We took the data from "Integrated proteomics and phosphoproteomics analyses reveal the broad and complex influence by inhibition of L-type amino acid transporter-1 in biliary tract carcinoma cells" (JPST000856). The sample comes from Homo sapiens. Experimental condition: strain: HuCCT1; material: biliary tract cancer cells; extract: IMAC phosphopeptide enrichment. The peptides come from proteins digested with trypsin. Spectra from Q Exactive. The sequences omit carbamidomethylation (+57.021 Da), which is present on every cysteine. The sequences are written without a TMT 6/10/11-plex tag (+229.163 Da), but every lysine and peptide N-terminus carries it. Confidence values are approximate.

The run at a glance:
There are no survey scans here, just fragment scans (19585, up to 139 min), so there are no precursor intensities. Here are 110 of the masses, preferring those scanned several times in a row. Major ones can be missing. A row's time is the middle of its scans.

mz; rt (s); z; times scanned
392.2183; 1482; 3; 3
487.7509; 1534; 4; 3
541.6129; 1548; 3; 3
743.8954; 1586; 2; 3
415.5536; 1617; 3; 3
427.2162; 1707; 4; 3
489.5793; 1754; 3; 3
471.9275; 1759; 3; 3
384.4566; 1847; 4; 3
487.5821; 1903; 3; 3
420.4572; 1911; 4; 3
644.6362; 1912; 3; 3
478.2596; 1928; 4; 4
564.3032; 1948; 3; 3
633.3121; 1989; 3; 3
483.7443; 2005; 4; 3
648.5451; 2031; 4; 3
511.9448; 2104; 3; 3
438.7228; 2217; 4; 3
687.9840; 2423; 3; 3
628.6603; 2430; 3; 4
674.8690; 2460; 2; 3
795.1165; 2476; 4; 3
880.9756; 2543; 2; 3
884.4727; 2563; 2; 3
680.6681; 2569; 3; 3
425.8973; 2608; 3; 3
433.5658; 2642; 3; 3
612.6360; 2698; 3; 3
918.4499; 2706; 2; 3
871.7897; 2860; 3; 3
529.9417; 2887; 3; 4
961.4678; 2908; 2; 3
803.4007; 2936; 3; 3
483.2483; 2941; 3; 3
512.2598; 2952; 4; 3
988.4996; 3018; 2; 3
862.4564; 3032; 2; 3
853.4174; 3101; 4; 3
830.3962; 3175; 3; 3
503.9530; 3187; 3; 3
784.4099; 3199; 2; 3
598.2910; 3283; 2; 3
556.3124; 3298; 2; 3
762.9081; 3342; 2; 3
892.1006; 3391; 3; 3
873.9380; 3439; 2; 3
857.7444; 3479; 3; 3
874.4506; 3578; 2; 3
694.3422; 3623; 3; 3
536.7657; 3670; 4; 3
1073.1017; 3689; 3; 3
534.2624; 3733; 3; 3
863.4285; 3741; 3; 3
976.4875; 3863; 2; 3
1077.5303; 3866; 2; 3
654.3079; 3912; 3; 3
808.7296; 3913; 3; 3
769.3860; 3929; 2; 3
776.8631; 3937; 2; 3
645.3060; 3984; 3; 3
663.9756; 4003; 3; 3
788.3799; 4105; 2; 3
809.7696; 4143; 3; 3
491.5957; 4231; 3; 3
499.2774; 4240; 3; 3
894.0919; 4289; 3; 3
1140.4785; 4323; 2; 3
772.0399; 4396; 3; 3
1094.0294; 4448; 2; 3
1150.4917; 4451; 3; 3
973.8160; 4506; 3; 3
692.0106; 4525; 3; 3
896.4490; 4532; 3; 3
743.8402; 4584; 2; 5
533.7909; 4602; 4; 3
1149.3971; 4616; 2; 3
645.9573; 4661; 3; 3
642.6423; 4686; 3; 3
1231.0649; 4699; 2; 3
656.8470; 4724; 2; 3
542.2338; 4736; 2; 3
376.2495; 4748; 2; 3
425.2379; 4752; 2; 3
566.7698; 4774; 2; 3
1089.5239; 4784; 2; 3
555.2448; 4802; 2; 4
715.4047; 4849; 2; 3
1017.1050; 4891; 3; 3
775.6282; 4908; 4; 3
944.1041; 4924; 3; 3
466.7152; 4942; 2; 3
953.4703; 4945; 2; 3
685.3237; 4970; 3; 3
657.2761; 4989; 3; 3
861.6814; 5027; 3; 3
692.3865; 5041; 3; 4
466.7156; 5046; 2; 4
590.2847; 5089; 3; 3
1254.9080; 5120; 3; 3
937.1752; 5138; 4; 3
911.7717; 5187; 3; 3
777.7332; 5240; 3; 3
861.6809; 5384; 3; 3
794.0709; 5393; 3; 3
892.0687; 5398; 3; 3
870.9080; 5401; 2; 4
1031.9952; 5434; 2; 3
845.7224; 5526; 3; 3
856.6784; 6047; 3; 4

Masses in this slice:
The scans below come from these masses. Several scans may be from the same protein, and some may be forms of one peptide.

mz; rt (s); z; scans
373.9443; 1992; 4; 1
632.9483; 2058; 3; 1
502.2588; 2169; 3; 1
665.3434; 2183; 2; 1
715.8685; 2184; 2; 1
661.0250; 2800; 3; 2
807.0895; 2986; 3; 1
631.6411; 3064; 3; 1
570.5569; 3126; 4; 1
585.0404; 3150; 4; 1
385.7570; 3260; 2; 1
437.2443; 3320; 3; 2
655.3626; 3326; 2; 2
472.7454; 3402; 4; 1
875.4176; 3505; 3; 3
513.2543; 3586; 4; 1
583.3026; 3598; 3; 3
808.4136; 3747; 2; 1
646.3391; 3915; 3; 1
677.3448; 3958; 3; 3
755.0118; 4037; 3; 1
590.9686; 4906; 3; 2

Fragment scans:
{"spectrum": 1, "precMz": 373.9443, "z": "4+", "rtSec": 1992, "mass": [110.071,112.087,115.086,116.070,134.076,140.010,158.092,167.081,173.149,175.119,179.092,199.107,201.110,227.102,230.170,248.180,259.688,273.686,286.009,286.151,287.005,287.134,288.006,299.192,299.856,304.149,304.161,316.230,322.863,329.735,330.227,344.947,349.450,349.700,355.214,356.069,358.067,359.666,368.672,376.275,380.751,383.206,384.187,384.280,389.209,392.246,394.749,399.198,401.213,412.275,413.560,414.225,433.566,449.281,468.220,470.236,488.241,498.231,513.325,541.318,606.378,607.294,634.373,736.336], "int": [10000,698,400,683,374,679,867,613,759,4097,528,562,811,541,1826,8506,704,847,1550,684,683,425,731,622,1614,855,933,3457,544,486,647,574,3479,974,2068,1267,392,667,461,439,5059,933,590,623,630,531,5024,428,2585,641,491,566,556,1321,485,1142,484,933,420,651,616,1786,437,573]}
Peaks accounted for: no assignments
Proposed peptide: unassigned

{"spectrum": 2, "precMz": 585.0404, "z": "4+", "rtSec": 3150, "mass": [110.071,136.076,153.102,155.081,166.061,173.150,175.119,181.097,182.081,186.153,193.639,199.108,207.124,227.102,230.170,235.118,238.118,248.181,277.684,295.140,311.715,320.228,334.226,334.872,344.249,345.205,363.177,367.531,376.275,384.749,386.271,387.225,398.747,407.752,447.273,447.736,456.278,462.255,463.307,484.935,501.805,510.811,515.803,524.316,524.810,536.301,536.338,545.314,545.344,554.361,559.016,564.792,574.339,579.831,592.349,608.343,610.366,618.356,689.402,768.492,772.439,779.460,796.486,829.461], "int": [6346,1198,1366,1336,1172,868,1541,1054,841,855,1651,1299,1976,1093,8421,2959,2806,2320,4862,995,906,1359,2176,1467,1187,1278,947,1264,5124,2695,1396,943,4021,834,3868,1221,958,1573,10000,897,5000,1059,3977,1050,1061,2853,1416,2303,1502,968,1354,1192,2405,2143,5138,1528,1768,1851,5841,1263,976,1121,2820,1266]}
Peaks accounted for:
376.275  y1
463.307  y2
592.349  y3
689.402  y4
345.205  y4 2+
386.271  b1
193.639  b1 2+
447.736  b5 2+
564.792  b7 2+
574.339  y3-H2O
772.439  y5-H3PO4
829.461  y6-H3PO4
554.361  b3-H3PO4
277.684  b3-H3PO4 2+
334.226  b4-H3PO4 2+
796.486  b5-H3PO4
398.747  b5-H3PO4 2+
447.273  b6-H3PO4 2+
515.803  b7-H3PO4 2+
579.831  b8-H3PO4 2+
608.343  b9-H3PO4 2+
155.081  int(GP)
199.108  int(EP-CO)
207.124  int(PH-CO)
227.102  int(EP)
235.118  int(PH)
363.177  int(PHQ)
110.071  immonium H
230.170  intact tag
Proposed peptide: RVS[Phospho]LEPHQGPGT[Phospho]PESK - 99%
Source protein: Nuclear mitotic apparatus protein 1 (NUMA1, Q14980)

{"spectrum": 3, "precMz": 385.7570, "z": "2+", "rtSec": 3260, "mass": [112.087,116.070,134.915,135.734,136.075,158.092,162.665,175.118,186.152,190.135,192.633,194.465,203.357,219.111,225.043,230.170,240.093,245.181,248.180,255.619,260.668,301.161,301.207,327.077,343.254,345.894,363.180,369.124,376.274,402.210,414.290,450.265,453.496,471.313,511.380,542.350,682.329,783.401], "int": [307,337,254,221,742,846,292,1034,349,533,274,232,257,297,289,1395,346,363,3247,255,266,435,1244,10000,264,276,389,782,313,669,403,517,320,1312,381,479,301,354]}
Peaks accounted for: no assignments
Proposed peptide: unassigned

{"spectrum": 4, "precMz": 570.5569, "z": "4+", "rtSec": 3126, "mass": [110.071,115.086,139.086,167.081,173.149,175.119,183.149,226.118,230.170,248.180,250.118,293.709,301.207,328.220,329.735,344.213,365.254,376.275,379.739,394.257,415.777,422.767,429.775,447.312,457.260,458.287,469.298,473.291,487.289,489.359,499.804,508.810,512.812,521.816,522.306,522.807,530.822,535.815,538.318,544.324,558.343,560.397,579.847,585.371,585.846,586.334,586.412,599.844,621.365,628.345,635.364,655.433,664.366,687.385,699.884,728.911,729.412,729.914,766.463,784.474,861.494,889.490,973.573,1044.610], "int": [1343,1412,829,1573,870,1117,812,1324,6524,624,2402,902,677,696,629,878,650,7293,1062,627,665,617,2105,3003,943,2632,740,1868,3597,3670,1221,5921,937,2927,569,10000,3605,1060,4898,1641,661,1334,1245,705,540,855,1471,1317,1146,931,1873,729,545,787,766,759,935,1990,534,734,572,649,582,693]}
Peaks accounted for: no assignments
Proposed peptide: no reliable match

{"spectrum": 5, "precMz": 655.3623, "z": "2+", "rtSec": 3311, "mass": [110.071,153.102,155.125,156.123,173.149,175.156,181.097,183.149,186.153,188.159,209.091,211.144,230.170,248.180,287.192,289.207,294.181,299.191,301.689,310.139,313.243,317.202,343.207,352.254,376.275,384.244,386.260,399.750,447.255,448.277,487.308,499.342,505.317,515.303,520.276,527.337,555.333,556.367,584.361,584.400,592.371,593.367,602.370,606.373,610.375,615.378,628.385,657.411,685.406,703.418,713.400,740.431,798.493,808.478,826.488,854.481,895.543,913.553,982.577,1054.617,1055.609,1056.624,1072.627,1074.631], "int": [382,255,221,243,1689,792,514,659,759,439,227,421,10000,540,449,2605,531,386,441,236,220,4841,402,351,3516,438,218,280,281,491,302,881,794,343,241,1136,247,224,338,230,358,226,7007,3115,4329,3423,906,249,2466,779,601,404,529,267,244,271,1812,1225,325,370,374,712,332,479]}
Peaks accounted for:
376.275  y1
505.317  y2
602.370  y3
317.202  b1
527.337  b3
487.308  y2-H2O
584.361  y3-H2O
685.406  y4-H3PO4
343.207  y4-H3PO4 2+
798.493  y5-H3PO4
399.750  y5-H3PO4 2+
895.543  y6-H3PO4
448.277  y6-H3PO4 2+
610.375  b4-H3PO4
289.207  a1
386.260  a2
499.342  a3
606.373  prec-H3PO4 2+
183.149  int(PL-CO)
211.144  int(PL)
230.170  intact tag
Proposed peptide: SPLT[Phospho]PEK - 99%
Source protein: Protein-tyrosine kinase 2-beta (PTK2B, Q14289) (or a close relative)

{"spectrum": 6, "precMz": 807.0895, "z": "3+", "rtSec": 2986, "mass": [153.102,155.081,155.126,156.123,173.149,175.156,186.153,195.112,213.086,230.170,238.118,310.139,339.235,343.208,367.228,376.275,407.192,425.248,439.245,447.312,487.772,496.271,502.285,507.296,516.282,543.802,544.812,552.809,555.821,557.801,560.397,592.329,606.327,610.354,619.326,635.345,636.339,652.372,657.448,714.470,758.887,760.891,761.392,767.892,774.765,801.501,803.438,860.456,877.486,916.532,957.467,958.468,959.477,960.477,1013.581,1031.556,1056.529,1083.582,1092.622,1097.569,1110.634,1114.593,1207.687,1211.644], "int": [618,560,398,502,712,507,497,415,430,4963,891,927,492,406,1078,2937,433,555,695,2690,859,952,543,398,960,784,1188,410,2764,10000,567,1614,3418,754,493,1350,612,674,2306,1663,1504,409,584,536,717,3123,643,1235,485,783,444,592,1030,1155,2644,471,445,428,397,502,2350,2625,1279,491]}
Peaks accounted for:
376.275  y1
447.312  y2
560.397  y3
657.448  y4
714.470  y5
801.501  y6
916.532  y7
1013.581  y8
507.296  y8 2+
1110.634  y9
555.821  y9 2+
1207.687  y10
367.228  b1
496.271  b2
652.372  b3
877.486  b6
439.245  b6 2+
487.772  b7 2+
1031.556  b8
516.282  b8 2+
1092.622  y9-H2O
635.345  b3-NH3
803.438  b5-NH3
860.456  b6-NH3
1114.593  b9-H3PO4
557.801  b9-H3PO4 2+
1211.644  b10-H3PO4
606.327  b10-H3PO4 2+
760.891  b13-H3PO4 2+
339.235  a1
155.081  int(GP)
195.112  int(PP)
213.086  int(PD)
310.139  int(PPD)
407.192  int(PPPD)
230.170  intact tag
761.392  b13-H3PO4 2+ isotope
Proposed peptide: HERPAGPGT[Phospho]PPPDSGPLAK - 99%
Source protein: eIF-2-alpha kinase GCN2 (EIF2AK4, Q9P2K8)

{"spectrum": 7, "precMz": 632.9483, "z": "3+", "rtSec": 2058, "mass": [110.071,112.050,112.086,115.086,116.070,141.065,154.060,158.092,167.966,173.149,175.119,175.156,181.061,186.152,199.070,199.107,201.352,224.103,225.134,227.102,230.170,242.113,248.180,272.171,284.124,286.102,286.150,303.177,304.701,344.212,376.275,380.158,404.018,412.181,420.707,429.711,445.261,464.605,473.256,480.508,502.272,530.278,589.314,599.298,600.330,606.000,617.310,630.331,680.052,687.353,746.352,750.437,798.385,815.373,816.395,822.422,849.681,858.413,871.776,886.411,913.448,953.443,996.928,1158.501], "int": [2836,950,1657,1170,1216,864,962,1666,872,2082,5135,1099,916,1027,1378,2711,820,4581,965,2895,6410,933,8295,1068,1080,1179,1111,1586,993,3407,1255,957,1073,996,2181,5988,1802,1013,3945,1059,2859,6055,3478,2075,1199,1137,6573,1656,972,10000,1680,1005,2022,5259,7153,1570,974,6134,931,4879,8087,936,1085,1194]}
Peaks accounted for:
175.119  y1
303.177  y2
502.272  y4
630.331  y5
687.353  y6
816.395  y7
913.448  y8
344.212  b1
473.256  b2
530.278  b3
617.310  b4
746.352  b5
158.092  y1-NH3
286.150  y2-NH3
798.385  y7-H2O
599.298  b4-H2O
815.373  b6-H3PO4
886.411  b7-H3PO4
445.261  a2
589.314  a4
199.107  int(PE-CO)
227.102  int(PE)
284.124  int(PEG)
412.181  int(PEGQ)
112.086  immonium R-NH3
230.170  intact tag
Proposed peptide: NEGSES[Phospho]APEGQAQQR - 99%
Source protein: Y-box-binding protein 1 (YBX1, P67809)

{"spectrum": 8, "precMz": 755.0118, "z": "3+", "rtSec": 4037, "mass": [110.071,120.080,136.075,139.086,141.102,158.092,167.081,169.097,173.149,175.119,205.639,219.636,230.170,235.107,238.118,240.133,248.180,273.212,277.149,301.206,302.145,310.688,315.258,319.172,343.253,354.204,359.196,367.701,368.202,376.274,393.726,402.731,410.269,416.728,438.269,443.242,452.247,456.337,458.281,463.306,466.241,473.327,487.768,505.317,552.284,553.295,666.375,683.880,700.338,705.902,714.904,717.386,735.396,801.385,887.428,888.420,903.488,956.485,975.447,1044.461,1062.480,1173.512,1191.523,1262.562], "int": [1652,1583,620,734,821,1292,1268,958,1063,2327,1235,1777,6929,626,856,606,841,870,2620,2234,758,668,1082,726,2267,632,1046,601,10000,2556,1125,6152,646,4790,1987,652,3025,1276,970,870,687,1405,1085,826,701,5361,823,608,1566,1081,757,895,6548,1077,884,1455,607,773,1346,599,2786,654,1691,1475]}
Peaks accounted for:
175.119  y1
319.172  y3
466.241  y4
700.338  y6
801.385  y7
888.420  y8
975.447  y9
1062.480  y10
1191.523  y11
1262.562  y12
301.206  b1
438.269  b2
219.636  b2 2+
553.295  b3
277.149  b3 2+
666.375  b4
158.092  y1-NH3
302.145  y3-NH3
1173.512  y11-H2O
735.396  b5-H3PO4
368.202  b5-H3PO4 2+
416.728  b6-H3PO4 2+
903.488  b7-H3PO4
452.247  b7-H3PO4 2+
487.768  b8-H3PO4 2+
552.284  b9-H3PO4 2+
273.212  a1
410.269  a2
141.102  int(PA-CO)
169.097  int(PA)
235.107  int(FS)
240.133  int(PAA)
110.071  immonium H
120.080  immonium F
230.170  intact tag
Proposed peptide: AHDLS[Phospho]PAAESSSTFSFSGR - 99%
Source protein: Supervillin (SVIL, O95425)

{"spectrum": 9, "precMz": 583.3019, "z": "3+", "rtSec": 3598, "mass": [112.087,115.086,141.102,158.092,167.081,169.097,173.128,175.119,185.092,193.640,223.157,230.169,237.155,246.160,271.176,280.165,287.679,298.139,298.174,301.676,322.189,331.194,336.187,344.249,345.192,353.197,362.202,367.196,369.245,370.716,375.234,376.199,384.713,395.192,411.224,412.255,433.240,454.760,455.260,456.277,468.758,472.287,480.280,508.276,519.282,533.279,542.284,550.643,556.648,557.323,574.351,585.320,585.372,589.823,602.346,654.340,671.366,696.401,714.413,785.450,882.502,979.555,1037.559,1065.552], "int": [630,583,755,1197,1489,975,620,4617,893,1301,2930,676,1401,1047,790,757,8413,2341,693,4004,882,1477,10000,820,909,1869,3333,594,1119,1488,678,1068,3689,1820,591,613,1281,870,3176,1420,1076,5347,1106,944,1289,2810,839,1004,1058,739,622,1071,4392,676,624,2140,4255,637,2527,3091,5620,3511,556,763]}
Peaks accounted for:
175.119  y1
375.234  y3
472.287  y4
585.372  y5
714.413  y6
785.450  y7
882.502  y8
979.555  y9
193.640  b1 2+
237.155  b2 2+
602.346  b3
301.676  b3 2+
158.092  y1-NH3
271.176  y2-NH3
455.260  y4-NH3
696.401  y6-H2O
456.277  b2-NH3
585.320  b3-NH3
671.366  b4-H3PO4
336.187  b4-H3PO4 2+
384.713  b5-H3PO4 2+
433.240  b6-H3PO4 2+
468.758  b7-H3PO4 2+
1065.552  b8-H3PO4
533.279  b8-H3PO4 2+
589.823  b9-H3PO4 2+
574.351  a3
550.643  prec-H3PO4 3+
141.102  int(PA-CO)
167.081  int(PS-H2O)
169.097  int(PA)
185.092  int(PS)
280.165  int(LPS-H2O)
298.139  int(PAE)
298.174  int(LPS)
395.192  int(PPAE)
411.224  int(PAEL)
508.276  int(PPAEL)
112.087  immonium R-NH3
230.169  intact tag
Proposed peptide: RSES[Phospho]PPAELPSLR - 99%
Source protein: E3 ubiquitin-protein ligase TRIP12 (TRIP12, Q14669)

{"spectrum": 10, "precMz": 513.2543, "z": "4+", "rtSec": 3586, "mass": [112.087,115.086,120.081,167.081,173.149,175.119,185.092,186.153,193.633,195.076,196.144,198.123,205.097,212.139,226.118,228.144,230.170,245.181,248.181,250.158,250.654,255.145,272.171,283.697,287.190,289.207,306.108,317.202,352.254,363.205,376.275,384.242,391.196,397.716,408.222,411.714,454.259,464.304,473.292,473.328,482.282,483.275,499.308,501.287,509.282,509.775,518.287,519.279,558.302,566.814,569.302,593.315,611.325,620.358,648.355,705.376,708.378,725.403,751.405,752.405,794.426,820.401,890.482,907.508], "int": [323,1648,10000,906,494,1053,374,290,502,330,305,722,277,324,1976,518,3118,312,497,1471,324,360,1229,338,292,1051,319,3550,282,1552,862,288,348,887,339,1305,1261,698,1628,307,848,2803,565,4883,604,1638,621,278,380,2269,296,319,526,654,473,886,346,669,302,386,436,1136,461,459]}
Peaks accounted for:
175.119  y1
272.171  y2
499.308  y4
250.158  y4 2+
725.403  y6
363.205  y6 2+
317.202  b1
501.287  b3
648.355  b4
705.376  b5
820.401  b6
255.145  y2-NH3
482.282  y4-NH3
611.325  y5-NH3
708.378  y6-NH3
794.426  y7-H3PO4
397.716  y7-H3PO4 2+
907.508  y8-H3PO4
454.259  y8-H3PO4 2+
518.287  y9-H3PO4 2+
566.814  y10-H3PO4 2+
483.275  b3-H2O
289.207  a1
473.292  a3
620.358  a4
167.081  int(PS-H2O)
185.092  int(PS)
198.123  int(PQ-CO)
205.097  int(FG)
226.118  int(PQ)
228.144  int(AR)
112.087  immonium R-NH3
120.081  immonium F
230.170  intact tag
Proposed peptide: SPSFGDPQLS[Phospho]PEARPR - 99%
Source protein: a variant or close relative of Supervillin (SVIL, O95425)

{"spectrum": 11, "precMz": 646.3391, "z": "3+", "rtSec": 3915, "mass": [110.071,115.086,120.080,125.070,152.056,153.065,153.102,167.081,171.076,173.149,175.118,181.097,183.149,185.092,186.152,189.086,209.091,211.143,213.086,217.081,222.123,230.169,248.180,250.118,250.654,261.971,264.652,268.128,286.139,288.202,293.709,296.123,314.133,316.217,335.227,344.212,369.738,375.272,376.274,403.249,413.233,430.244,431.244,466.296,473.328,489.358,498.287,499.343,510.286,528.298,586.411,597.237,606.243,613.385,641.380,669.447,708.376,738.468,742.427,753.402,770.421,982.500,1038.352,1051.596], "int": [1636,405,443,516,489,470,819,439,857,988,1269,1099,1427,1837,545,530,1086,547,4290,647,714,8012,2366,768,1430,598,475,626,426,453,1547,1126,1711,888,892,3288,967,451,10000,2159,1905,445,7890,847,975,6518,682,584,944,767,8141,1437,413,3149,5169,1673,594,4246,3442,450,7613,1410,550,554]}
Peaks accounted for:
376.274  y1
489.358  y2
586.411  y3
293.709  y3 2+
344.212  b1
431.244  b2
528.298  b3
641.380  b4
770.421  b5
982.500  b7
669.447  y4-H3PO4
335.227  y4-H3PO4 2+
413.233  b2-H2O
510.286  b3-H2O
753.402  b5-NH3
316.217  a1
403.249  a2
613.385  a4
742.427  a5
167.081  int(SP-H2O)
171.076  int(TS-H2O)
183.149  int(PL-CO)
185.092  int(SP)
189.086  int(TS)
211.143  int(PL)
213.086  int(PD)
217.081  int(DT)
296.123  int(PDT-H2O)
314.133  int(PDT)
230.169  intact tag
Proposed peptide: NSPLEPDTST[Phospho]PLK - 95%
Source protein: Histone acetyltransferase KAT6A (KAT6A, Q92794)

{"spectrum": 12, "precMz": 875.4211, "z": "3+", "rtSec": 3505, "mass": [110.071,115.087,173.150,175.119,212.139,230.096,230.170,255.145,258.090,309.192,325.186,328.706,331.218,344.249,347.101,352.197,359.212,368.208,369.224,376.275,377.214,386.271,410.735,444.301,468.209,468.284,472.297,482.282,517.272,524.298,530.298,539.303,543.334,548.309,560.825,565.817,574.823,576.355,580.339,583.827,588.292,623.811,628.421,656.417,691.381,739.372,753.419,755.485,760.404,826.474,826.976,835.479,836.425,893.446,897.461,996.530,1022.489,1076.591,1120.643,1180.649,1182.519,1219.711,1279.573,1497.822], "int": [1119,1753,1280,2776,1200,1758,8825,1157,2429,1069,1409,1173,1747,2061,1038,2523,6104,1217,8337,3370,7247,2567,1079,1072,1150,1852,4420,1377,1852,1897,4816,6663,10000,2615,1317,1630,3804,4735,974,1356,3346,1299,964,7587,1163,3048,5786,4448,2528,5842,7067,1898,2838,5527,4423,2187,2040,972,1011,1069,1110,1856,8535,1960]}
Peaks accounted for:
175.119  y1
369.224  y3
739.372  y7
836.425  y8
893.446  y9
1022.489  y10
1182.519  y11
1279.573  y12
386.271  b1
588.292  b9 2+
623.811  b10 2+
255.145  y2-NH3
352.197  y3-NH3
580.339  b4-NH3
753.419  b6-H3PO4
377.214  b6-H3PO4 2+
482.282  b8-H3PO4 2+
539.303  b9-H3PO4 2+
574.823  b10-H3PO4 2+
325.186  int(PLN)
347.101  int(CEG)
468.209  int(PPGSE)
230.170  intact tag
Proposed peptide: RPGGSS[Phospho]PLNAVPCEGPPGSEPPR - 85%; RPGGS[Phospho]SPLNAVPCEGPPGSEPPR - 10%
The peaks do not settle the modification site.
Source protein: Protein PRRC2A (PRRC2A, P48634)

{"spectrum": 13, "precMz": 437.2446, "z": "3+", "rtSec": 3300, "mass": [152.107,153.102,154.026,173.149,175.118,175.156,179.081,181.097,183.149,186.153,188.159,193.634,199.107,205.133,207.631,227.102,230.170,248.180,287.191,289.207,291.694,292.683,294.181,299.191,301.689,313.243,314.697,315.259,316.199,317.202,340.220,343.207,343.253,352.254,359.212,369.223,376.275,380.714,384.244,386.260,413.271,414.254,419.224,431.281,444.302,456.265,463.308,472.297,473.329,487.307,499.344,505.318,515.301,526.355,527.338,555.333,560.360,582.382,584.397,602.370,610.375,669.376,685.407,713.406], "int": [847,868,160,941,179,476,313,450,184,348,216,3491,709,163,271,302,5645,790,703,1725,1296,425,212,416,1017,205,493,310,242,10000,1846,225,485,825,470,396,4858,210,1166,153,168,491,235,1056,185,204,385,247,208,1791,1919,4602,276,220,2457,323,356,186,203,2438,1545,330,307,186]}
The same neutral mass as scan 5, at another charge and at about the same time. Shared peaks include that scan's b1, b3, y1, y2 and y3.
Peaks accounted for:
376.275  y1
505.318  y2
602.370  y3
301.689  y3 2+
317.202  b1
414.254  b2
527.338  b3
487.307  y2-H2O
292.683  y3-H2O 2+
685.407  y4-H3PO4
343.207  y4-H3PO4 2+
610.375  b4-H3PO4
289.207  a1
386.260  a2
499.344  a3
199.107  int(PE-CO)
227.102  int(PE)
230.170  intact tag
Proposed peptide: SPLT[Phospho]PEK - 99%
Source protein: Protein-tyrosine kinase 2-beta (PTK2B, Q14289) (or a close relative)

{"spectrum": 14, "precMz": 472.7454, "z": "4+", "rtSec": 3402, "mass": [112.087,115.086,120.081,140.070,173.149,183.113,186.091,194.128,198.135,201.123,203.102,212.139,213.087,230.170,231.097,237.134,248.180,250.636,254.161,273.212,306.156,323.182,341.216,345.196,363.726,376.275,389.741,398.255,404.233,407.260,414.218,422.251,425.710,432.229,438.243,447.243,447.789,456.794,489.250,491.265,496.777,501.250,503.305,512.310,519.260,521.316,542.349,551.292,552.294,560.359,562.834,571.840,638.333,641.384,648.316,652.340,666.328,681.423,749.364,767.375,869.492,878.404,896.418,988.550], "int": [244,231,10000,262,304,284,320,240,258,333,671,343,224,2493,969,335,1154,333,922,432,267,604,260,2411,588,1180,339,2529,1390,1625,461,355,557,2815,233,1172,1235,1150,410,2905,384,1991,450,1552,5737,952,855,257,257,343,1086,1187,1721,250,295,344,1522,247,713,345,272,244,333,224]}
Peaks accounted for:
376.275  y1
447.243  y5 2+
496.777  y6 2+
345.196  b1
432.229  b2
519.260  b3
666.328  b4
767.375  b5
896.418  b6
542.349  y3-H3PO4
398.255  y5-H3PO4 2+
447.789  y6-H3PO4 2+
512.310  y7-H3PO4 2+
552.294  y7-H2O 2+
562.834  y8-H3PO4 2+
414.218  b2-H2O
501.250  b3-H2O
648.316  b4-H2O
749.364  b5-H2O
878.404  b6-H2O
404.233  a2
491.265  a3
638.333  a4
203.102  int(TE-CO)
213.087  int(TE-H2O)
231.097  int(TE)
254.161  int(PR)
112.087  immonium R-NH3
120.081  immonium F
230.170  intact tag
Proposed peptide: DSSFTEVPRS[Phospho]PK - 99%
Source protein: Supervillin (SVIL, O95425)

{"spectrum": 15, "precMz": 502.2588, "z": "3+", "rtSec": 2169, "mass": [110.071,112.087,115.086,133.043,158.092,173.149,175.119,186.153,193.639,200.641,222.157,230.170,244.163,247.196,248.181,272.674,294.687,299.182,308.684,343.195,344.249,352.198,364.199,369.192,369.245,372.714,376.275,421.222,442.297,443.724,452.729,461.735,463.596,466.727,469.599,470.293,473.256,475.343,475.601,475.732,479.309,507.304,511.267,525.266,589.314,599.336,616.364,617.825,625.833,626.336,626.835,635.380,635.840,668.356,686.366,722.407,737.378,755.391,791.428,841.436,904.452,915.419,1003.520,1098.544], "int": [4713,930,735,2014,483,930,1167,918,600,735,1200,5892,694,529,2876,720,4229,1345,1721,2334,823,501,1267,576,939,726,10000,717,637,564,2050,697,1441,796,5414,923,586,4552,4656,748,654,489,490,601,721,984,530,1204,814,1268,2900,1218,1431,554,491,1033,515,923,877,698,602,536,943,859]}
Peaks accounted for:
376.275  y1
475.343  y2
635.380  y3
722.407  y4
193.639  b1 2+
244.163  b2 2+
616.364  b3
308.684  b3 2+
791.428  y5-H3PO4
511.267  y7-H3PO4 2+
470.293  b2-NH3
599.336  b3-NH3
343.195  b4-H3PO4 2+
466.727  b6-H3PO4 2+
469.599  prec-H3PO4 3+
112.087  immonium R-NH3
133.043  immonium C(cam)
230.170  intact tag
Proposed peptide: RTES[Phospho]SCVK - 95%
Source protein: E3 ubiquitin-protein ligase TRIP12 (TRIP12, Q14669)

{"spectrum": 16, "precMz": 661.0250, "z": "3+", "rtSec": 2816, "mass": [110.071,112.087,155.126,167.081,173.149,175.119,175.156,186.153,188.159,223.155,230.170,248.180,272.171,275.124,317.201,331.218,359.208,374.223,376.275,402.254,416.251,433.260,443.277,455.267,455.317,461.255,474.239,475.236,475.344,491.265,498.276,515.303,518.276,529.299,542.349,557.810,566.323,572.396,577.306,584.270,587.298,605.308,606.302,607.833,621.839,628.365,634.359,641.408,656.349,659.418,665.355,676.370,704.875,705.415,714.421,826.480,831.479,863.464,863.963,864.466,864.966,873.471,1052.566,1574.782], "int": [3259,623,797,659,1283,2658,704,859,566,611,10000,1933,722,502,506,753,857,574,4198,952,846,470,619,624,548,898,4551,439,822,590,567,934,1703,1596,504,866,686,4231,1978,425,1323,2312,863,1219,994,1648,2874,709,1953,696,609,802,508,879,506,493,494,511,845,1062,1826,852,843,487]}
Peaks accounted for:
376.275  y1
475.344  y2
572.396  y3
359.208  b1
474.239  b2
416.251  b3 2+
529.299  b5 2+
557.810  b6 2+
621.839  b7 2+
656.349  b8-H3PO4 2+
704.875  b9-H3PO4 2+
331.218  a1
628.365  prec-H3PO4 3+
230.170  intact tag
Proposed peptide: EDKPEGQS[Phospho]PVK - 99%
Source protein: (E3-independent) E2 ubiquitin-conjugating enzyme (UBE2O, Q9C0C9)

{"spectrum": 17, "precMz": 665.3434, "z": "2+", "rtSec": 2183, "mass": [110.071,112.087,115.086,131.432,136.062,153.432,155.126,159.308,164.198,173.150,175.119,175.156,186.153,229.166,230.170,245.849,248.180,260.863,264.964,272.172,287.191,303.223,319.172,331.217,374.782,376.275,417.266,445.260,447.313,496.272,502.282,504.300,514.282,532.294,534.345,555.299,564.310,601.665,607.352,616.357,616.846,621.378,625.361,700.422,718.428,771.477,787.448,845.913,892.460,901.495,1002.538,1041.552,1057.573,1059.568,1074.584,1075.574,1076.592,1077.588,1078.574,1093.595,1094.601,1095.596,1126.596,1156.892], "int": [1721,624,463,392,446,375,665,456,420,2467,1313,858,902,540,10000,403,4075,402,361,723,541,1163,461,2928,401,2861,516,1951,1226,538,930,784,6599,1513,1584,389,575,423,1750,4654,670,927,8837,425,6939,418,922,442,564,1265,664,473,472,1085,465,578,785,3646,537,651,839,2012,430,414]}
Peaks accounted for:
376.275  y1
447.313  y2
534.345  y3
621.378  y4
718.428  y5
331.217  b1
445.260  b2
700.422  y5-H2O
787.448  y6-H3PO4
901.495  y7-H3PO4
514.282  b3-H3PO4
303.223  a1
417.266  a2
616.357  prec-H3PO4 2+
230.170  intact tag
Proposed peptide: TNS[Phospho]PSSAK - 98%
Source protein: E3 ubiquitin-protein ligase TRIP12 (TRIP12, Q14669)

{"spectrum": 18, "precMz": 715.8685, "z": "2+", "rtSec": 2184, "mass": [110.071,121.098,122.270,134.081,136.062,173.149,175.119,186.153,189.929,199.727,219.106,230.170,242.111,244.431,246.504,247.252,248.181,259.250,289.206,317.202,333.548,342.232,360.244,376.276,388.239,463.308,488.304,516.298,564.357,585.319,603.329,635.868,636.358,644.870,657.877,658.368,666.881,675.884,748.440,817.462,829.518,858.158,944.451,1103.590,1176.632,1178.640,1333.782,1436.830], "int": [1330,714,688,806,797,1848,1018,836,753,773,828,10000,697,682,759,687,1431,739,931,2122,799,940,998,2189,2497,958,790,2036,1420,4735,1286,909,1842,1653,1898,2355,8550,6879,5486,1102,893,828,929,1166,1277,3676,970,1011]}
Peaks accounted for:
376.276  y1
463.308  y2
564.357  y3
748.440  y5
317.202  b1
388.239  b2
516.298  b3
817.462  y6-H3PO4
585.319  b4-H3PO4
289.206  a1
360.244  a2
488.304  a3
666.881  prec-H3PO4 2+
230.170  intact tag
Proposed peptide: SAQS[Phospho]PSTSK - 95%
Source protein: E3 ubiquitin-protein ligase TRIP12 (TRIP12, Q14669)

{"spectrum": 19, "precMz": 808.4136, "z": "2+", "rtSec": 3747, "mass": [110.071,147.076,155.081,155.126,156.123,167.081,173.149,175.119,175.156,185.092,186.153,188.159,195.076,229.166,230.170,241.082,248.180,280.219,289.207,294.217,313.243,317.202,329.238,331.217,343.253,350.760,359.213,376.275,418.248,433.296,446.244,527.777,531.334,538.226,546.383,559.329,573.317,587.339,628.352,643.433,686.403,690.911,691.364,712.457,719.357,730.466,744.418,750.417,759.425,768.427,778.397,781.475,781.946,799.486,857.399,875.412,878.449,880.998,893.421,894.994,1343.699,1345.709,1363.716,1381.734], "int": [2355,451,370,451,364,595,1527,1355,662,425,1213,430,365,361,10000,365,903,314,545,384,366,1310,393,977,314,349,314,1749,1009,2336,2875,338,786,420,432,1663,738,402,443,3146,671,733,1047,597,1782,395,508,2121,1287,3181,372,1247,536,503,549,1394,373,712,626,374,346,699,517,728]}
Peaks accounted for:
376.275  y1
433.296  y2
546.383  y3
643.433  y4
317.202  b1
446.244  b2
559.329  b3
719.357  b4
712.457  y5-H3PO4
799.486  y6-H3PO4
875.412  b6-H3PO4
289.207  a1
418.248  a2
531.334  a3
691.364  a4
759.425  prec-H3PO4 2+
230.170  intact tag
Proposed peptide: SELCSS[Phospho]PLGK - 75%; SELCS[Phospho]SPLGK - 25%
The peaks do not settle the modification site.
Source protein: Little elongation complex subunit 1 (ICE1, Q9Y2F5)

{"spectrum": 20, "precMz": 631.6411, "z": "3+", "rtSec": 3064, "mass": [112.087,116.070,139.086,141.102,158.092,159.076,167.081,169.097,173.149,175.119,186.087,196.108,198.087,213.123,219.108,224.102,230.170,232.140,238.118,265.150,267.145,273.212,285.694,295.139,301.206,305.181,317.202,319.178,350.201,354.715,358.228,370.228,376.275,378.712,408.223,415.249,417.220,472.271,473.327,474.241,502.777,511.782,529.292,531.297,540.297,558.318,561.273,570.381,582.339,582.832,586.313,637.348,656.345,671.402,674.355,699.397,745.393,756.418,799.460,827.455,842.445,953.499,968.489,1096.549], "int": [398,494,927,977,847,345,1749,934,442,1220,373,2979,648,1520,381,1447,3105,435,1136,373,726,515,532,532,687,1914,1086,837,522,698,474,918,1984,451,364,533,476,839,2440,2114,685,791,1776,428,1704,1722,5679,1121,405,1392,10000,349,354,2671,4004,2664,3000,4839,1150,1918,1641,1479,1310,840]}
Peaks accounted for:
175.119  y1
232.140  y2
417.220  y4
474.241  y5
561.273  y6
674.355  y7
745.393  y8
842.445  y9
301.206  b1
358.228  b2
415.249  b3
472.271  b4
529.292  b5
586.313  b6
699.397  b7
756.418  b8
827.455  b9
158.092  y1-NH3
656.345  y7-H2O
968.489  y11-H3PO4
1096.549  y13-H3PO4
953.499  b11-H3PO4
273.212  a1
558.318  a6
671.402  a7
799.460  a9
141.102  int(PA-CO)
169.097  int(PA)
186.087  int(GQ)
112.087  immonium R-NH3
230.170  intact tag
Proposed peptide: AGGGGGLGAGS[Phospho]PALSGGQGR - 99%
Source protein: Ras-related protein Rab-12 (RAB12, Q6IQ22)

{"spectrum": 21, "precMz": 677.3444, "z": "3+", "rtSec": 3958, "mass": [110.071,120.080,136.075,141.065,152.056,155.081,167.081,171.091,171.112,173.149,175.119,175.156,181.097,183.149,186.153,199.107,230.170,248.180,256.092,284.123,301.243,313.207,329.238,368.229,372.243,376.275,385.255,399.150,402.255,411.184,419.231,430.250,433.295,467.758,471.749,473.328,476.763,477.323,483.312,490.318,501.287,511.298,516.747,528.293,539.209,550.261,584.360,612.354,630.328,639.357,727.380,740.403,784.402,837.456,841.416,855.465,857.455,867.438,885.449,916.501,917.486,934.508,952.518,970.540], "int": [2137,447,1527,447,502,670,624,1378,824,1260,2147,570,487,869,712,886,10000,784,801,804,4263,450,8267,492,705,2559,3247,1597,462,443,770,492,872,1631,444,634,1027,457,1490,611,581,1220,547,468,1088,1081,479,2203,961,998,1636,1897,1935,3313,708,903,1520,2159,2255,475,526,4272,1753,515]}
Peaks accounted for:
175.119  y1
385.255  y3
516.747  y9 2+
329.238  b1
483.312  b3
612.354  b4
727.380  b5
784.402  b6
885.449  b7
368.229  y3-NH3
511.298  y5-H3PO4
639.357  y6-H3PO4
740.403  y7-H3PO4
411.184  y7-NH3 2+
837.456  y8-H3PO4
419.231  y8-H3PO4 2+
934.508  y9-H3PO4
467.758  y9-H3PO4 2+
867.438  b7-H2O
301.243  a1
584.360  a4
857.455  a7
155.081  int(PG)
171.112  int(PT-CO)
181.097  int(PT-H2O)
199.107  int(PT)
284.123  int(PGE)
399.150  int(PGED)
230.170  intact tag
Proposed peptide: VPGEDGTLPPTQGS[Phospho]PLR - 99%
Source protein: Little elongation complex subunit 1 (ICE1, Q9Y2F5)

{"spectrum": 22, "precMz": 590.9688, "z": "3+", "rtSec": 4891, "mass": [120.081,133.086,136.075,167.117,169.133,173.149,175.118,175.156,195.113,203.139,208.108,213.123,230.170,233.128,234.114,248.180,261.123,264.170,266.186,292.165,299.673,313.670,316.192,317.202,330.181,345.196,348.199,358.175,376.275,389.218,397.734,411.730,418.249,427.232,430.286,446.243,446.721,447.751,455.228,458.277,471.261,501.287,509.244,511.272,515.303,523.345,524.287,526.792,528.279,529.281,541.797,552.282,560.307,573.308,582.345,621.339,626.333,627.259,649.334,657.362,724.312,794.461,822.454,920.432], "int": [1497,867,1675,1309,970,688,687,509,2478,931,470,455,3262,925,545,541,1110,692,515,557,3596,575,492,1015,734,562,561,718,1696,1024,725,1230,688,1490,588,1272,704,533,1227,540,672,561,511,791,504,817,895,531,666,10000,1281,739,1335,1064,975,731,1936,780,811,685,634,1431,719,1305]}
Peaks accounted for:
203.139  y2
560.307  y5
657.362  y6
317.202  b1
446.243  b2
627.259  b3
724.312  b4
920.432  b6
529.281  b3-H3PO4
626.333  b4-H3PO4
822.454  b6-H3PO4
418.249  a2
292.165  int(PPP)
358.175  int(PPY)
389.218  int(PPPP)
455.228  int(PPPY)
471.261  int(PPYL)
552.282  int(PPPPY)
649.334  int(PPPPPY)
136.075  immonium Y
230.170  intact tag
Proposed peptide: SET[Phospho]PPVPPPPPYLA - 99%
Source protein: Protein PRRC2A (PRRC2A, P48634)

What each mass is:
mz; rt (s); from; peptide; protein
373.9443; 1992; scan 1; not assigned; -
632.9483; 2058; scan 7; NEGSES[Phospho]APEGQAQQR; YBX1
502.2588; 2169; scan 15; RTES[Phospho]SCVK; TRIP12
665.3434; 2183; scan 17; TNS[Phospho]PSSAK; TRIP12
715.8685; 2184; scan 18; SAQS[Phospho]PSTSK; TRIP12
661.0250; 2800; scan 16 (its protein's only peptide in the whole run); EDKPEGQS[Phospho]PVK; UBE2O (rests on one peptide)
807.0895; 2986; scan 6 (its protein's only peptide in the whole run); HERPAGPGT[Phospho]PPPDSGPLAK; EIF2AK4 (rests on one peptide)
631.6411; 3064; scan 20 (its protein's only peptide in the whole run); AGGGGGLGAGS[Phospho]PALSGGQGR; RAB12 (rests on one peptide)
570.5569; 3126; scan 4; not assigned; -
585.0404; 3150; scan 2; RVS[Phospho]LEPHQGPGT[Phospho]PESK; NUMA1
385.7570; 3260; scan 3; not assigned; -
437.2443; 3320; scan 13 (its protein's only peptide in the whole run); SPLT[Phospho]PEK; PTK2B (or a close relative) (rests on one peptide)
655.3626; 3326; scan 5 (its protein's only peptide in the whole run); SPLT[Phospho]PEK; PTK2B (or a close relative) (rests on one peptide)
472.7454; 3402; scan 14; DSSFTEVPRS[Phospho]PK; SVIL
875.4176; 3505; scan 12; RPGGSS[Phospho]PLNAVPCEGPPGSEPPR (site uncertain); PRRC2A
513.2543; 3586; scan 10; SPSFGDPQLS[Phospho]PEARPR; a variant or close relative of SVIL
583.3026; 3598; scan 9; RSES[Phospho]PPAELPSLR; TRIP12
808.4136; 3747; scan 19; SELCSS[Phospho]PLGK (site uncertain); ICE1
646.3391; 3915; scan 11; NSPLEPDTST[Phospho]PLK; KAT6A
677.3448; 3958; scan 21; VPGEDGTLPPTQGS[Phospho]PLR; ICE1
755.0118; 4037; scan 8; AHDLS[Phospho]PAAESSSTFSFSGR; SVIL
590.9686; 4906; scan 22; SET[Phospho]PPVPPPPPYLA; PRRC2A

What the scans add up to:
- Scans 8, 10 and 14: 3 peptides of Supervillin (SVIL, O95425) or of its close relatives.
- Scans 9, 15, 17 and 18: 4 peptides of E3 ubiquitin-protein ligase TRIP12 (TRIP12, Q14669). These scans cover residues 83-90, 124-132, 151-158 and 309-321 of its 1992 residues.
- Scans 12 and 22: 2 peptides of Protein PRRC2A (PRRC2A, P48634). These scans cover residues 823-836 and 1686-1708 of its 2157 residues.
- Scans 19 and 21: 2 peptides of Little elongation complex subunit 1 (ICE1, Q9Y2F5). These scans cover residues 242-258 and 528-537 of its 2266 residues.